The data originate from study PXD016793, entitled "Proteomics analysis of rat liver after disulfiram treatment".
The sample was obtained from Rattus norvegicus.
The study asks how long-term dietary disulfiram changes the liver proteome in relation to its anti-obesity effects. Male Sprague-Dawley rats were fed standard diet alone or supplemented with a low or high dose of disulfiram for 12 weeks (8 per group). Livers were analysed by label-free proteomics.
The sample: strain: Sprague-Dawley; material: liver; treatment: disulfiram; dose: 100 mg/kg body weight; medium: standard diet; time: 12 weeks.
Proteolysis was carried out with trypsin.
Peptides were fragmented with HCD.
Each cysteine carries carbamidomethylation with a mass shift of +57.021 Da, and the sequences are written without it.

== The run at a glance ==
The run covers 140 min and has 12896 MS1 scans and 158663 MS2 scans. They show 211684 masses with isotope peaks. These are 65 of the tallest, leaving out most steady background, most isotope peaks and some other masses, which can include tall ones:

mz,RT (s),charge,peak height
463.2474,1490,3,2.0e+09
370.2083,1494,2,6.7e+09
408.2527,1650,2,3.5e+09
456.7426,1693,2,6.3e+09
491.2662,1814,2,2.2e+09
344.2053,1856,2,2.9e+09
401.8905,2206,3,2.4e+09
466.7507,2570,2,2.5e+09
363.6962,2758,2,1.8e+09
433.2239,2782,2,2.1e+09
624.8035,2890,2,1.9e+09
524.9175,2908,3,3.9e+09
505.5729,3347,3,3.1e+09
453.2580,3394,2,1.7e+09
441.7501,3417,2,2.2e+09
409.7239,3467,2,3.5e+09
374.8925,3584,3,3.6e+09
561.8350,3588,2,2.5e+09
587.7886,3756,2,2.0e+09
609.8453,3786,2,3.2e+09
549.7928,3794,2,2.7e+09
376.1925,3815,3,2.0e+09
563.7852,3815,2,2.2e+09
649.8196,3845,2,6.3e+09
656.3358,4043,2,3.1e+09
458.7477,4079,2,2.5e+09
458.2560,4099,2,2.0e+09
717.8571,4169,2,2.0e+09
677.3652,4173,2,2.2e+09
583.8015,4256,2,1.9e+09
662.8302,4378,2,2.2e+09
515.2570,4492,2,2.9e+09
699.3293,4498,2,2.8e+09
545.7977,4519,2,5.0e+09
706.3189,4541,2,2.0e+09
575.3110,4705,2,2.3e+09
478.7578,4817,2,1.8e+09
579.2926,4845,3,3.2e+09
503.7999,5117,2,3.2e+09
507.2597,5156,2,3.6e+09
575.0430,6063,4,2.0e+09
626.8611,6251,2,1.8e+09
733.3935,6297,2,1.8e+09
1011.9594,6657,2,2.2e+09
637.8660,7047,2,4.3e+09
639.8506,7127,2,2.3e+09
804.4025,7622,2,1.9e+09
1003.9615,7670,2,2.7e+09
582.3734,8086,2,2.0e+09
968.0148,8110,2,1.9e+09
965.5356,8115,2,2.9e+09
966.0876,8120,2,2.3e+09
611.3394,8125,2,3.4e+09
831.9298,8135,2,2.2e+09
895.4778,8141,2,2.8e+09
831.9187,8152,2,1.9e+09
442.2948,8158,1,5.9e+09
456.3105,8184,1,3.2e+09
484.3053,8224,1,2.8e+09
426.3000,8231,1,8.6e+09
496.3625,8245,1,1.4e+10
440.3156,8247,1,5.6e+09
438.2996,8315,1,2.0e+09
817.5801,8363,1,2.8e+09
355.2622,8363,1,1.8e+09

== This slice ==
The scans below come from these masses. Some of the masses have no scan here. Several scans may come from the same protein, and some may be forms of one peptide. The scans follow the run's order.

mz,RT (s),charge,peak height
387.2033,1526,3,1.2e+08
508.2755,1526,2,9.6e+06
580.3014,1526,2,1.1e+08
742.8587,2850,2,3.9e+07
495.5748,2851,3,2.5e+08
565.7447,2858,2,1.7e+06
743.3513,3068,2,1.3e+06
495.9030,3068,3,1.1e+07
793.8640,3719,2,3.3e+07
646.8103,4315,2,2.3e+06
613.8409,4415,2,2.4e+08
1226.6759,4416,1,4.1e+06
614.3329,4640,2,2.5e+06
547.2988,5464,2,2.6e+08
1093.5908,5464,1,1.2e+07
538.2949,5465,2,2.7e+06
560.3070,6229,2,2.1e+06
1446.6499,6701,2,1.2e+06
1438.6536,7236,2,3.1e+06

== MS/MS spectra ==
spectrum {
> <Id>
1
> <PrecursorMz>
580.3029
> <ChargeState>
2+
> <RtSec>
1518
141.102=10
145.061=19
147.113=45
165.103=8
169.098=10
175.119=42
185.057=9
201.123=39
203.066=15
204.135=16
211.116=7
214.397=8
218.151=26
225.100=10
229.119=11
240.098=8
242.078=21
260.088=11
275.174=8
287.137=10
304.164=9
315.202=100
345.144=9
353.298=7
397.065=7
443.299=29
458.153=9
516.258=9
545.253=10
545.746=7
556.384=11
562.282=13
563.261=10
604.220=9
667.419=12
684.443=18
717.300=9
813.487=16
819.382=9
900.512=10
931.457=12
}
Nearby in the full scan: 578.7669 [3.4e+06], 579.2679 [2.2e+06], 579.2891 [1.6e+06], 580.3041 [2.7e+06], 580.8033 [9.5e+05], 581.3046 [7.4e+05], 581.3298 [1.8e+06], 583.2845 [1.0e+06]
Ions assigned: {"147.113": "y1+ +K", "218.151": "y2+ +A", "315.202": "y3+ +P", "443.299": "y4+ +K", "556.384": "y5+ +L", "684.443": "y6+ +Q", "813.487": "y7+ +E", "900.512": "y8+ +S", "145.061": "b2+ +GS", "260.088": "b3+ +D", "604.220": "b6+ +SEQ", "717.300": "b7+ +L", "201.123": "y2-NH3+", "667.419": "y6-NH3+", "242.078": "b3-H2O+", "458.153": "b5-H2O+", "141.102": "internal PA-CO", "169.098": "internal PA", "185.057": "internal SD-H2O", "203.066": "internal SD", "345.144": "internal SEQ"}
Matches:
- GSDSEQLKPAK: almost certain
From: Electron transfer flavoprotein-ubiquinone oxidoreductase, mitochondrial (Etfdh, Q6UPE1)

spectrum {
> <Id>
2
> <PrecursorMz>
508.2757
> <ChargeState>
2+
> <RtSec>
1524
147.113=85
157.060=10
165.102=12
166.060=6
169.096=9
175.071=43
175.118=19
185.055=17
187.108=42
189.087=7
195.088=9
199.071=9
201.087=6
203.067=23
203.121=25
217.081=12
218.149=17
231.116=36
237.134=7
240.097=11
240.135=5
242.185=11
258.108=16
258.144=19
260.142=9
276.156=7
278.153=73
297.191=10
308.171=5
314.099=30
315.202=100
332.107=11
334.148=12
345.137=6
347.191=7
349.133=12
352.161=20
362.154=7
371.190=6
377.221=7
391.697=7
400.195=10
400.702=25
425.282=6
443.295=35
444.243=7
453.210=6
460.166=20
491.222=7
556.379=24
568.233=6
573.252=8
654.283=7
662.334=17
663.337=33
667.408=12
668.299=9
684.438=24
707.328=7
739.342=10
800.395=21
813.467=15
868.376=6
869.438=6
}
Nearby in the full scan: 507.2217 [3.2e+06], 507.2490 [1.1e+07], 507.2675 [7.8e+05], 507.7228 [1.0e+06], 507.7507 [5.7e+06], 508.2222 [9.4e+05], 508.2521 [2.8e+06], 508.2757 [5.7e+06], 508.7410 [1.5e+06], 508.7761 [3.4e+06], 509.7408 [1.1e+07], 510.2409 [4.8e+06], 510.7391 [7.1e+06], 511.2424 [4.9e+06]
Relative to scan 1, the neutral mass is about 144.05 Da lighter. The two peak together, so the shorter may have broken off the longer in the ion source. Recurring here: that scan's y1+, y2+, y3+, y4+, y5+ and y6+. Shifted by that mass: that scan's b6+ to 460.166 (b4+ here), b7+ to 573.252 (b5+ here).
Ions assigned: {"147.113": "y1+ +K", "218.149": "y2+ +A", "315.202": "y3+ +P", "443.295": "y4+ +K", "556.379": "y5+ +L", "684.438": "y6+ +Q", "813.467": "y7+ +E", "203.067": "b2+ +DS", "332.107": "b3+ +E", "460.166": "b4+ +Q", "573.252": "b5+ +L", "869.438": "b8+ +KPA", "297.191": "y3-H2O+", "667.408": "y6-NH3+", "185.055": "b2-H2O+", "314.099": "b3-H2O+", "175.071": "a2+", "169.096": "internal PA", "189.087": "internal SE-CO", "199.071": "internal SE-H2O", "217.081": "internal SE", "240.097": "internal EQ-H2O", "242.185": "internal LK", "258.108": "internal EQ", "345.137": "internal SEQ", "371.190": "internal EQL"}
Matches:
- DSEQLKPAK: almost certain
From: Electron transfer flavoprotein-ubiquinone oxidoreductase, mitochondrial (Etfdh, Q6UPE1)

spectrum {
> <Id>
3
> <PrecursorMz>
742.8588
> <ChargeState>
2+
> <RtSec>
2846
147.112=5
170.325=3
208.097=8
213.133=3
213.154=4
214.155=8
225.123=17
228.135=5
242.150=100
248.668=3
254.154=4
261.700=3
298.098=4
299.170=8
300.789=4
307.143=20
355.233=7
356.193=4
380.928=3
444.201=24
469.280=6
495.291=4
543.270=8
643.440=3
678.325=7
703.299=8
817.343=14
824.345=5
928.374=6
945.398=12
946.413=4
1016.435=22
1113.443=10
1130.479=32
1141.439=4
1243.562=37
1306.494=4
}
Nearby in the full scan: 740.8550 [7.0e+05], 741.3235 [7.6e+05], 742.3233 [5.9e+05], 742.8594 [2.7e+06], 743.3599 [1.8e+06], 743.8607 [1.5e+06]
Ions assigned: {"147.112": "y1+ +K", "307.143": "y2+ +C", "444.201": "y3+ +H", "543.270": "y4+ +V", "703.299": "y5+ +C", "817.343": "y6+ +N", "945.398": "y7+ +Q", "1016.435": "y8+ +A", "1130.479": "y9+ +N", "1243.562": "y10+ +I", "242.150": "b2+ +LQ", "355.233": "b3+ +I", "469.280": "b4+ +N", "928.374": "y7-NH3+", "1113.443": "y9-NH3+", "225.123": "b2-NH3+", "214.155": "a2+", "228.135": "internal IN", "298.098": "internal HC", "299.170": "internal INA", "356.193": "internal QIN"}
Matches:
- LQINAQNCVHCK: almost certain
From: Electron transfer flavoprotein-ubiquinone oxidoreductase, mitochondrial (Etfdh, Q6UPE1)

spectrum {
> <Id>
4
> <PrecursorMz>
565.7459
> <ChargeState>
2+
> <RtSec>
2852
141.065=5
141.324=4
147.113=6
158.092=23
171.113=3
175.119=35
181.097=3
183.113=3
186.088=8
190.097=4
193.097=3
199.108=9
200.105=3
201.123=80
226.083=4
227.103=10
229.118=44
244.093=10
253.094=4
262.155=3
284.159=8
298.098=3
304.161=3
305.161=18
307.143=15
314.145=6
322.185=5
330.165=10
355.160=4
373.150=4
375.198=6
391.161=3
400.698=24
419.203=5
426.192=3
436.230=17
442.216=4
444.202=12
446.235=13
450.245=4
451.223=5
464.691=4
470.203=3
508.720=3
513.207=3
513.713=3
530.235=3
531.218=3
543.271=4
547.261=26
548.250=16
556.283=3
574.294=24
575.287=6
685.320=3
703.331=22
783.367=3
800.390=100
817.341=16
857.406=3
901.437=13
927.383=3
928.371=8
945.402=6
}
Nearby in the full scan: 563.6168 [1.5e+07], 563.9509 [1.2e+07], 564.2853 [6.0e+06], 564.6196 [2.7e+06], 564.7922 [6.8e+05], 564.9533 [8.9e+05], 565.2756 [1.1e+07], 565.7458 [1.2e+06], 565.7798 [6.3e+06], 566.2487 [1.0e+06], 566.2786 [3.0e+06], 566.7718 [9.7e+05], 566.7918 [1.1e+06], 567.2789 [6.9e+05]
Compared with scan 3, this peptide measures about 354.23 Da lighter. The peaks in common include scan 3's y1+, y2+, y3+, y4+, y6+ and y7+.
Ions assigned: {"147.113": "y1+ +K", "307.143": "y2+ +C", "444.202": "y3+ +H", "543.271": "y4+ +V", "817.341": "y6+ +NC", "945.402": "y7+ +Q", "508.720": "y8++ +A", "186.088": "b2+ +NA", "314.145": "b3+ +Q", "426.192": "y3-H2O+", "928.371": "y7-NH3+", "464.691": "y7-NH3++", "158.092": "a2+"}
Matches:
- NAQNCVHCK: almost certain
From: Electron transfer flavoprotein-ubiquinone oxidoreductase, mitochondrial (Etfdh, Q6UPE1)

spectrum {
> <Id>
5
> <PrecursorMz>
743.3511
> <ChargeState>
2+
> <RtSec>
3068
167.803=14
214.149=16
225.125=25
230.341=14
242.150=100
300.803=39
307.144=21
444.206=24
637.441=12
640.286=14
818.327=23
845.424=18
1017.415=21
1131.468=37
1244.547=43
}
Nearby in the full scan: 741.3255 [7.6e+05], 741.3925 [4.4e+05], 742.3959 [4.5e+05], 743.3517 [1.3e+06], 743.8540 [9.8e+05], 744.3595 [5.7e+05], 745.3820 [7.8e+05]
Compared with scan 3, this peptide measures about 0.98 Da heavier. The peaks in common include that scan's b2+, y2+ and y3+. Moved by the same mass: scan 3's y6+ to 818.327, y8+ to 1017.415, y9+ to 1131.468, y10+ to 1244.547.
Ions assigned: {"307.144": "y2+ +CK", "444.206": "y3+ +H", "818.327": "y6+ +N[Deamidated]CV", "1017.415": "y8+ +AQ", "1131.468": "y9+ +N", "1244.547": "y10+ +I", "242.150": "b2+ +LQ", "225.125": "b2-NH3+"}
Matches:
- LQINAQN[Deamidated]CVHCK: highly likely
From: Electron transfer flavoprotein-ubiquinone oxidoreductase, mitochondrial (Etfdh, Q6UPE1)

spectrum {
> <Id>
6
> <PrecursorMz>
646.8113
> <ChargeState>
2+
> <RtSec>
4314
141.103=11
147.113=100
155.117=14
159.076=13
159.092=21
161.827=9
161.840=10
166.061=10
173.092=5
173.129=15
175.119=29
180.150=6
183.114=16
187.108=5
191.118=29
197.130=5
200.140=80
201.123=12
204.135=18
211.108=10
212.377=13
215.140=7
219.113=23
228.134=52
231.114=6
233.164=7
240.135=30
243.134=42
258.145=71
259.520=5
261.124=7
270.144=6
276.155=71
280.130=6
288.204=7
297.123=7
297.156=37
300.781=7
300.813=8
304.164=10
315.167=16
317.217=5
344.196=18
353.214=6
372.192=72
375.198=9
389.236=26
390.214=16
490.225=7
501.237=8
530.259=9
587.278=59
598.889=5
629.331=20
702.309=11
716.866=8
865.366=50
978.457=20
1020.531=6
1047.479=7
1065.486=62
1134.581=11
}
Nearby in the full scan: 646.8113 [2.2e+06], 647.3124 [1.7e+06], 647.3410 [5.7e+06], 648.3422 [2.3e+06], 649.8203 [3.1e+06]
Ions assigned: {"175.119": "y1+ +R", "304.164": "y2+ +Q[Deamidated]", "530.259": "y4+ +PE", "587.278": "y5+ +G", "702.309": "y6+ +D", "865.366": "y7+ +Y", "978.457": "y8+ +I", "1065.486": "y9+ +S", "228.134": "b2+ +NL", "315.167": "b3+ +S", "1047.479": "y9-H2O+", "211.108": "b2-NH3+", "297.156": "b3-H2O+", "200.140": "a2+"}
Matches:
- NLSIYDGPEQ[Deamidated]R: almost certain
From: Electron transfer flavoprotein-ubiquinone oxidoreductase, mitochondrial (Etfdh, Q6UPE1)

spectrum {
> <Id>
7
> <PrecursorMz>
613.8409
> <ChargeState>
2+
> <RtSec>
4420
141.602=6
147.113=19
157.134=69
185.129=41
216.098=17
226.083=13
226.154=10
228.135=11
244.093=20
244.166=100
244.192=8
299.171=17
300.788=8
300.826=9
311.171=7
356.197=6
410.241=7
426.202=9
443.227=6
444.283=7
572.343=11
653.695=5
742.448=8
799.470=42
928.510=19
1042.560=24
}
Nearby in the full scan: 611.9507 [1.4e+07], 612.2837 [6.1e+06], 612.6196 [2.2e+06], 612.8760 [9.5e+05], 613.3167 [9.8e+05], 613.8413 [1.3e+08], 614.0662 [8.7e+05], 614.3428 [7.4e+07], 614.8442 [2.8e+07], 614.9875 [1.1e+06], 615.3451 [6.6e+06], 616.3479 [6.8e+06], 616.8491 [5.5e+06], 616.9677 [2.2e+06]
Ions assigned: {"147.113": "y1+ +K", "244.166": "y2+ +P", "444.283": "y4+ +SI", "572.343": "y5+ +Q", "742.448": "y7+ +GL", "799.470": "y8+ +G", "928.510": "y9+ +E", "1042.560": "y10+ +N", "185.129": "b2+ +AL", "299.171": "b3+ +N", "226.154": "y2-H2O+", "157.134": "a2+", "216.098": "internal QS", "226.083": "internal NE-H2O", "228.135": "internal LN", "244.093": "internal NE"}
Matches:
- ALNEGGLQSIPK: almost certain
From: Electron transfer flavoprotein-ubiquinone oxidoreductase, mitochondrial (Etfdh, Q6UPE1)

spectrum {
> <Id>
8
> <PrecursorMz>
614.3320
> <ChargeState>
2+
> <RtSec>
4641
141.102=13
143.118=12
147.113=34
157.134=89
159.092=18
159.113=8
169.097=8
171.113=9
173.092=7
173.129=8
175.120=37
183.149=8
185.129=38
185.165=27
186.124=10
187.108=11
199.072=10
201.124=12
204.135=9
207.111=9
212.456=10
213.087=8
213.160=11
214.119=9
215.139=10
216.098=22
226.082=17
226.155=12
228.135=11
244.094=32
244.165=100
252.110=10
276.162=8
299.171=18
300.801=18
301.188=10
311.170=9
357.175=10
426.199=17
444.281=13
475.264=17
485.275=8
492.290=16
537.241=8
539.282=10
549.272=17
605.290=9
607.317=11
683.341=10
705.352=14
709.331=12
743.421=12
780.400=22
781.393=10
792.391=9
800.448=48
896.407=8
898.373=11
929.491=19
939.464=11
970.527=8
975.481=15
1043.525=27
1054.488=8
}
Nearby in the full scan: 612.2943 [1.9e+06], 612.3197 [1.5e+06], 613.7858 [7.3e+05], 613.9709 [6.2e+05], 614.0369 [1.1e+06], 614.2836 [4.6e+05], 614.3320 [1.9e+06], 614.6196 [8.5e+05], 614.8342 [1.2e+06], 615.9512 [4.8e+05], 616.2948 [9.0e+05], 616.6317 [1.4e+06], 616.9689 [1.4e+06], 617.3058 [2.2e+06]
Relative to scan 7, the neutral mass is about 0.98 Da heavier. The peaks in common include scan 7's b2+, b3+, y1+, y2+ and y4+. Shifted by that mass: scan 7's y7+ to 743.421, y8+ to 800.448, y9+ to 929.491, y10+ to 1043.525.
Ions assigned: {"147.113": "y1+ +K", "244.165": "y2+ +P", "444.281": "y4+ +SI", "743.421": "y7+ +GLQ[Deamidated]", "800.448": "y8+ +G", "929.491": "y9+ +E", "1043.525": "y10+ +N", "185.129": "b2+ +AL", "299.171": "b3+ +N", "226.155": "y2-H2O+", "157.134": "a2+", "226.082": "internal EGG-H2O", "228.135": "internal GGL", "244.094": "internal EGG", "357.175": "internal LNE"}
Matches:
- ALNEGGLQ[Deamidated]SIPK: highly likely
From: Electron transfer flavoprotein-ubiquinone oxidoreductase, mitochondrial (Etfdh, Q6UPE1)

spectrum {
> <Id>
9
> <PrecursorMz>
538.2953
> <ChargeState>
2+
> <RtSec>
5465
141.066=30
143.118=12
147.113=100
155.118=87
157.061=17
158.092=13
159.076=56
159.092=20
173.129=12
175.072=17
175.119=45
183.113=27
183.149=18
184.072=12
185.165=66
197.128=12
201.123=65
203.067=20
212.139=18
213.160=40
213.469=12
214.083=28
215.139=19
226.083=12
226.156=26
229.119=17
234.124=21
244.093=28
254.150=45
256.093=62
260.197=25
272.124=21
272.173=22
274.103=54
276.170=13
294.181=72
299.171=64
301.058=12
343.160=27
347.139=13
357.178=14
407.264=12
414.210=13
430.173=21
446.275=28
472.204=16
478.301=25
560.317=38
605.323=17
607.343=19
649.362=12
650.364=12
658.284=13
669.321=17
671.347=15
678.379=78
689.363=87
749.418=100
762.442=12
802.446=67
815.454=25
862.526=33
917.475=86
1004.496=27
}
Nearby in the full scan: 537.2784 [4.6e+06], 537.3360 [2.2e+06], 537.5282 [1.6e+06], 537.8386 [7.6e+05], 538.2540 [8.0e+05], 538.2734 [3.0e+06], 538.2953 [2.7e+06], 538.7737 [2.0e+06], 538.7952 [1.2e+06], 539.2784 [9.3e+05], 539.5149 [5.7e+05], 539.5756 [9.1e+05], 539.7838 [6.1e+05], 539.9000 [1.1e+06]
Ions assigned: {"147.113": "y1+ +K", "294.181": "y2+ +F", "407.264": "y3+ +I", "478.301": "y4+ +A", "607.343": "y5+ +E", "678.379": "y6+ +A", "749.418": "y7+ +A", "214.083": "b3+ +S[Dehydrated]GS", "669.321": "b8+", "276.170": "y2-H2O+", "272.124": "internal AAE", "343.160": "internal AAEA"}
Matches:
- S[Dehydrated]GSLAAEAIFK: about even
- SGS[Dehydrated]LAAEAIFK: about even
These differ only in where the modification sits.
From: Electron transfer flavoprotein-ubiquinone oxidoreductase, mitochondrial (Etfdh, Q6UPE1)

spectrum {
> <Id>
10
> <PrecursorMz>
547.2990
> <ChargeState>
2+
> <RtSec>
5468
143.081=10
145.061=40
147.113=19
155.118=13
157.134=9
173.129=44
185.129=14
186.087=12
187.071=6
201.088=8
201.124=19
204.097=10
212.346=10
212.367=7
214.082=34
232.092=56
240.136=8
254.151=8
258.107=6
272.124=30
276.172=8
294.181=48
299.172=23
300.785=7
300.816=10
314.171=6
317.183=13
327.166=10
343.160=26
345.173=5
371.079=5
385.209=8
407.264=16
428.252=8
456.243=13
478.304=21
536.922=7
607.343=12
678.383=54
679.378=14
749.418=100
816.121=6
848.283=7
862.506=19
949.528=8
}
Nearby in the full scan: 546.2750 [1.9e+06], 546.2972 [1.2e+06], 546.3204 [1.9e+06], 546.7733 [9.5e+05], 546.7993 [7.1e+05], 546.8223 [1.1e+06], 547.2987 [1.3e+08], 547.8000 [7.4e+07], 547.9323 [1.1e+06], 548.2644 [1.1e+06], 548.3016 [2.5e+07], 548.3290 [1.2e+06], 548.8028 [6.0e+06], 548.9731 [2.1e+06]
Ions assigned: {"147.113": "y1+ +K", "294.181": "y2+ +F", "407.264": "y3+ +I", "478.304": "y4+ +A", "607.343": "y5+ +E", "678.383": "y6+ +A", "749.418": "y7+ +A", "862.506": "y8+ +L", "949.528": "y9+ +S", "145.061": "b2+ +SG", "232.092": "b3+ +S", "345.173": "b4+ +L", "276.172": "y2-H2O+", "214.082": "b3-H2O+", "327.166": "b4-H2O+", "204.097": "a3+", "317.183": "a4+", "143.081": "internal AA", "157.134": "internal LA-CO", "173.129": "internal SL-CO", "185.129": "internal LA", "201.088": "internal AE", "201.124": "internal SL", "272.124": "internal AAE", "314.171": "internal EAI", "343.160": "internal AAEA", "385.209": "internal LAAE"}
Matches:
- SGSLAAEAIFK: almost certain
From: Electron transfer flavoprotein-ubiquinone oxidoreductase, mitochondrial (Etfdh, Q6UPE1)

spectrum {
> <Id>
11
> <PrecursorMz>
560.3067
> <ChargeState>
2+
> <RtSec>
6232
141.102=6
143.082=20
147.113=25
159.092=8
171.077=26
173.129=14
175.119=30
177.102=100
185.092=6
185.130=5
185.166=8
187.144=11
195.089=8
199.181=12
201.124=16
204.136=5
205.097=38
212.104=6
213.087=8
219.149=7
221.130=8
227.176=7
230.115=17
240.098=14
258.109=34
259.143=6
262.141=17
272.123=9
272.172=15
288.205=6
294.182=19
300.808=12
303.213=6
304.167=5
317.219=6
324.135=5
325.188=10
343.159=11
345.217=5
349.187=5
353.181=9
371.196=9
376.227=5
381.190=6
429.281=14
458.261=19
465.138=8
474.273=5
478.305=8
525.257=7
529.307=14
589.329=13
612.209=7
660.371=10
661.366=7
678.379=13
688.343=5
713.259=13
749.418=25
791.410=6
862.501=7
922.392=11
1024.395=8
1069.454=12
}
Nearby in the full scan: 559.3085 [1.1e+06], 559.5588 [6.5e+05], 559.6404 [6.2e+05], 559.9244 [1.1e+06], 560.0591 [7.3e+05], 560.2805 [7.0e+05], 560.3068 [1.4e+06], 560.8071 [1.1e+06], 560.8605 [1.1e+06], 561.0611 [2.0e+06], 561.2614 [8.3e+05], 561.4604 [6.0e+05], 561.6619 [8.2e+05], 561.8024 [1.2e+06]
Against scan 10, the neutral mass is about 26.02 Da heavier. Shared peaks include scan 10's y1+, y2+, y4+, y6+, y7+ and y8+. Moved by the same mass: scan 10's b2+ to 171.077, b3+ to 258.109, b4+ to 371.196.
Ions assigned: {"147.113": "y1+ +K", "294.182": "y2+ +F", "478.305": "y4+ +AI", "678.379": "y6+ +AE", "749.418": "y7+ +A", "862.501": "y8+ +L", "171.077": "b2+ +[Delta:H(2)C(2)]-SG", "258.109": "b3+ +S", "371.196": "b4+ +L", "589.329": "y5-H2O+", "660.371": "y6-H2O+", "661.366": "y6-NH3+", "240.098": "b3-H2O+", "353.181": "b4-H2O+", "143.082": "a2+", "230.115": "a3+", "272.123": "internal AAE"}
Matches:
- [Delta:H(2)C(2)]-SGSLAAEAIFK: highly likely
From: Electron transfer flavoprotein-ubiquinone oxidoreductase, mitochondrial (Etfdh, Q6UPE1)

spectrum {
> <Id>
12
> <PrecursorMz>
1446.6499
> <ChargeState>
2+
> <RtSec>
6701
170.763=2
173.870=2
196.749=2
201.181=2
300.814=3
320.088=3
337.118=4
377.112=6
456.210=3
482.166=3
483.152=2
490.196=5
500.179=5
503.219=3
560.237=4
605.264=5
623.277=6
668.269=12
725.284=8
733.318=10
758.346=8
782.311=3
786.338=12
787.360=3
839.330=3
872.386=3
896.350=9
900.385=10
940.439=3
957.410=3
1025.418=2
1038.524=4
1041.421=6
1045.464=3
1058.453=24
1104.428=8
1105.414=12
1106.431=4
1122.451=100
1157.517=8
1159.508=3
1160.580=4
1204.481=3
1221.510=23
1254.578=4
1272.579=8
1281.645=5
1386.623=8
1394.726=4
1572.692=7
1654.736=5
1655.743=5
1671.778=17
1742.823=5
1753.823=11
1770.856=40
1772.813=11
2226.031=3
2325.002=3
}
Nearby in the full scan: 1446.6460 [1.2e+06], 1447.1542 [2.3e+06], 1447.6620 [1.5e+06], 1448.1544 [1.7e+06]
Ions assigned: {"337.118": "y3+ +NGM[Oxidation]", "500.179": "y4+ +Y", "668.269": "y6+ +PA", "725.284": "y7+ +G", "782.311": "y8+ +G", "839.330": "y9+ +G", "896.350": "y10+ +G", "1025.418": "y11+ +E", "1122.451": "y12+ +P", "1221.510": "y13+ +V", "377.112": "b3+ +TCD", "490.196": "b4+ +I", "733.318": "b6+ +KD", "1045.464": "b9+ +PSQ", "1159.508": "b10+ +N", "1272.579": "b11+ +I", "1386.623": "b12+ +N", "1572.692": "b13+ +W", "1671.778": "b14+ +V", "1770.856": "b15+ +V", "320.088": "y3-NH3+", "482.166": "y4-H2O+", "483.152": "y4-NH3+", "1058.453": "y12-CH4SO+", "1104.428": "y12-H2O+", "1105.414": "y12-NH3+", "1157.517": "y13-CH4SO+", "1204.481": "y13-NH3+", "900.385": "b8-NH3+", "1254.578": "b11-H2O+", "1654.736": "b14-NH3+", "1753.823": "b15-NH3+", "1655.743": "b14-NH3+ 13C"}
Matches:
- TCDIKDPSQNINWVVPEGGGGPAYNGM[Oxidation]: almost certain
From: Electron transfer flavoprotein-ubiquinone oxidoreductase, mitochondrial (Etfdh, Q6UPE1)

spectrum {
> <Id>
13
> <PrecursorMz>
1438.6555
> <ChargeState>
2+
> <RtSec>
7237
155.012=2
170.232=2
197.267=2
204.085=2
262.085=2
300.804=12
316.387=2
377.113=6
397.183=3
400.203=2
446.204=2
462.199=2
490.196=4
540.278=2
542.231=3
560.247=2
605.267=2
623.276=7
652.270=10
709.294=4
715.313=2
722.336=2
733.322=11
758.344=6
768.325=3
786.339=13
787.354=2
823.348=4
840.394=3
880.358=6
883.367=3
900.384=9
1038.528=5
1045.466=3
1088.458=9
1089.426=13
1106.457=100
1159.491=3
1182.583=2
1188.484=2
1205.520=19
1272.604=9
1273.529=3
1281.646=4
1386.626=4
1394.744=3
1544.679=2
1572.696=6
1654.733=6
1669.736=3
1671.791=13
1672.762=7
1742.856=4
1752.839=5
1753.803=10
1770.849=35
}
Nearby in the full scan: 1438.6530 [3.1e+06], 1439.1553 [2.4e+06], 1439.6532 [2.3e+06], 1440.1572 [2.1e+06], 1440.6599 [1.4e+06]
Against scan 12, the neutral mass is about 15.99 Da lighter. Shared peaks include that scan's b6+, b9+, b10+, b11+, b12+, b13+, b14+ and b15+. Shifted by that mass: scan 12's y6+ to 652.270, y7+ to 709.294, y9+ to 823.348, y10+ to 880.358, y12+ to 1106.457.
Ions assigned: {"652.270": "y6+", "709.294": "y7+ +G", "823.348": "y9+ +GG", "880.358": "y10+ +G", "1106.457": "y12+ +PE", "1205.520": "y13+ +V", "262.085": "b2+ +TC", "377.113": "b3+ +D", "490.196": "b4+ +I", "733.322": "b6+ +KD", "1045.466": "b9+ +PSQ", "1159.491": "b10+ +N", "1272.604": "b11+ +I", "1386.626": "b12+ +N", "1572.696": "b13+ +W", "1671.791": "b14+ +V", "1770.849": "b15+ +V", "1088.458": "y12-H2O+", "1089.426": "y12-NH3+", "1188.484": "y13-NH3+", "715.313": "b6-H2O+", "900.384": "b8-NH3+", "1654.733": "b14-NH3+", "1752.839": "b15-H2O+", "1753.803": "b15-NH3+", "462.199": "a4+", "1742.856": "a15+", "446.204": "internal PAYN", "540.278": "internal PSQNI"}
Matches:
- TCDIKDPSQNINWVVPEGGGGPAYNGM: almost certain
From: Electron transfer flavoprotein-ubiquinone oxidoreductase, mitochondrial (Etfdh, Q6UPE1)

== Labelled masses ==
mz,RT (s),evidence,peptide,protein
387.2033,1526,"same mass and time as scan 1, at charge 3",GSDSEQLKPAK,Etfdh
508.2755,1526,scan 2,DSEQLKPAK,Etfdh
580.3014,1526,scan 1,GSDSEQLKPAK,Etfdh
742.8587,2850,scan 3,LQINAQNCVHCK,Etfdh
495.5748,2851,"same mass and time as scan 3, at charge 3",LQINAQNCVHCK,Etfdh
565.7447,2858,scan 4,NAQNCVHCK,Etfdh
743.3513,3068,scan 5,LQINAQN[Deamidated]CVHCK,Etfdh
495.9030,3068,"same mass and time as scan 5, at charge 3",LQINAQN[Deamidated]CVHCK,Etfdh
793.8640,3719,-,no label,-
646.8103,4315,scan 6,NLSIYDGPEQ[Deamidated]R,Etfdh
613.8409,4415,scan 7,ALNEGGLQSIPK,Etfdh
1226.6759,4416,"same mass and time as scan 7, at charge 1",ALNEGGLQSIPK,Etfdh
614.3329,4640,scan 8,ALNEGGLQ[Deamidated]SIPK,Etfdh
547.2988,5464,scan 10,SGSLAAEAIFK,Etfdh
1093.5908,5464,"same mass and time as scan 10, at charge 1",SGSLAAEAIFK,Etfdh
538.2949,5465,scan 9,S[Dehydrated]GSLAAEAIFK (site uncertain),Etfdh
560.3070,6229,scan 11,[Delta:H(2)C(2)]-SGSLAAEAIFK,Etfdh
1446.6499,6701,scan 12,TCDIKDPSQNINWVVPEGGGGPAYNGM[Oxidation],Etfdh
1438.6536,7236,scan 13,TCDIKDPSQNINWVVPEGGGGPAYNGM,Etfdh

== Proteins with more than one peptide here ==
- Scans 1, 2, 3, 4, 5, 6, 7, 8, 9, 10, 11, 12 and 13: 8 peptides of Electron transfer flavoprotein-ubiquinone oxidoreductase, mitochondrial (Etfdh, Q6UPE1). These scans cover residues 364-375, 405-415, 489-499, 548-558 and 578-616 of its 616 residues.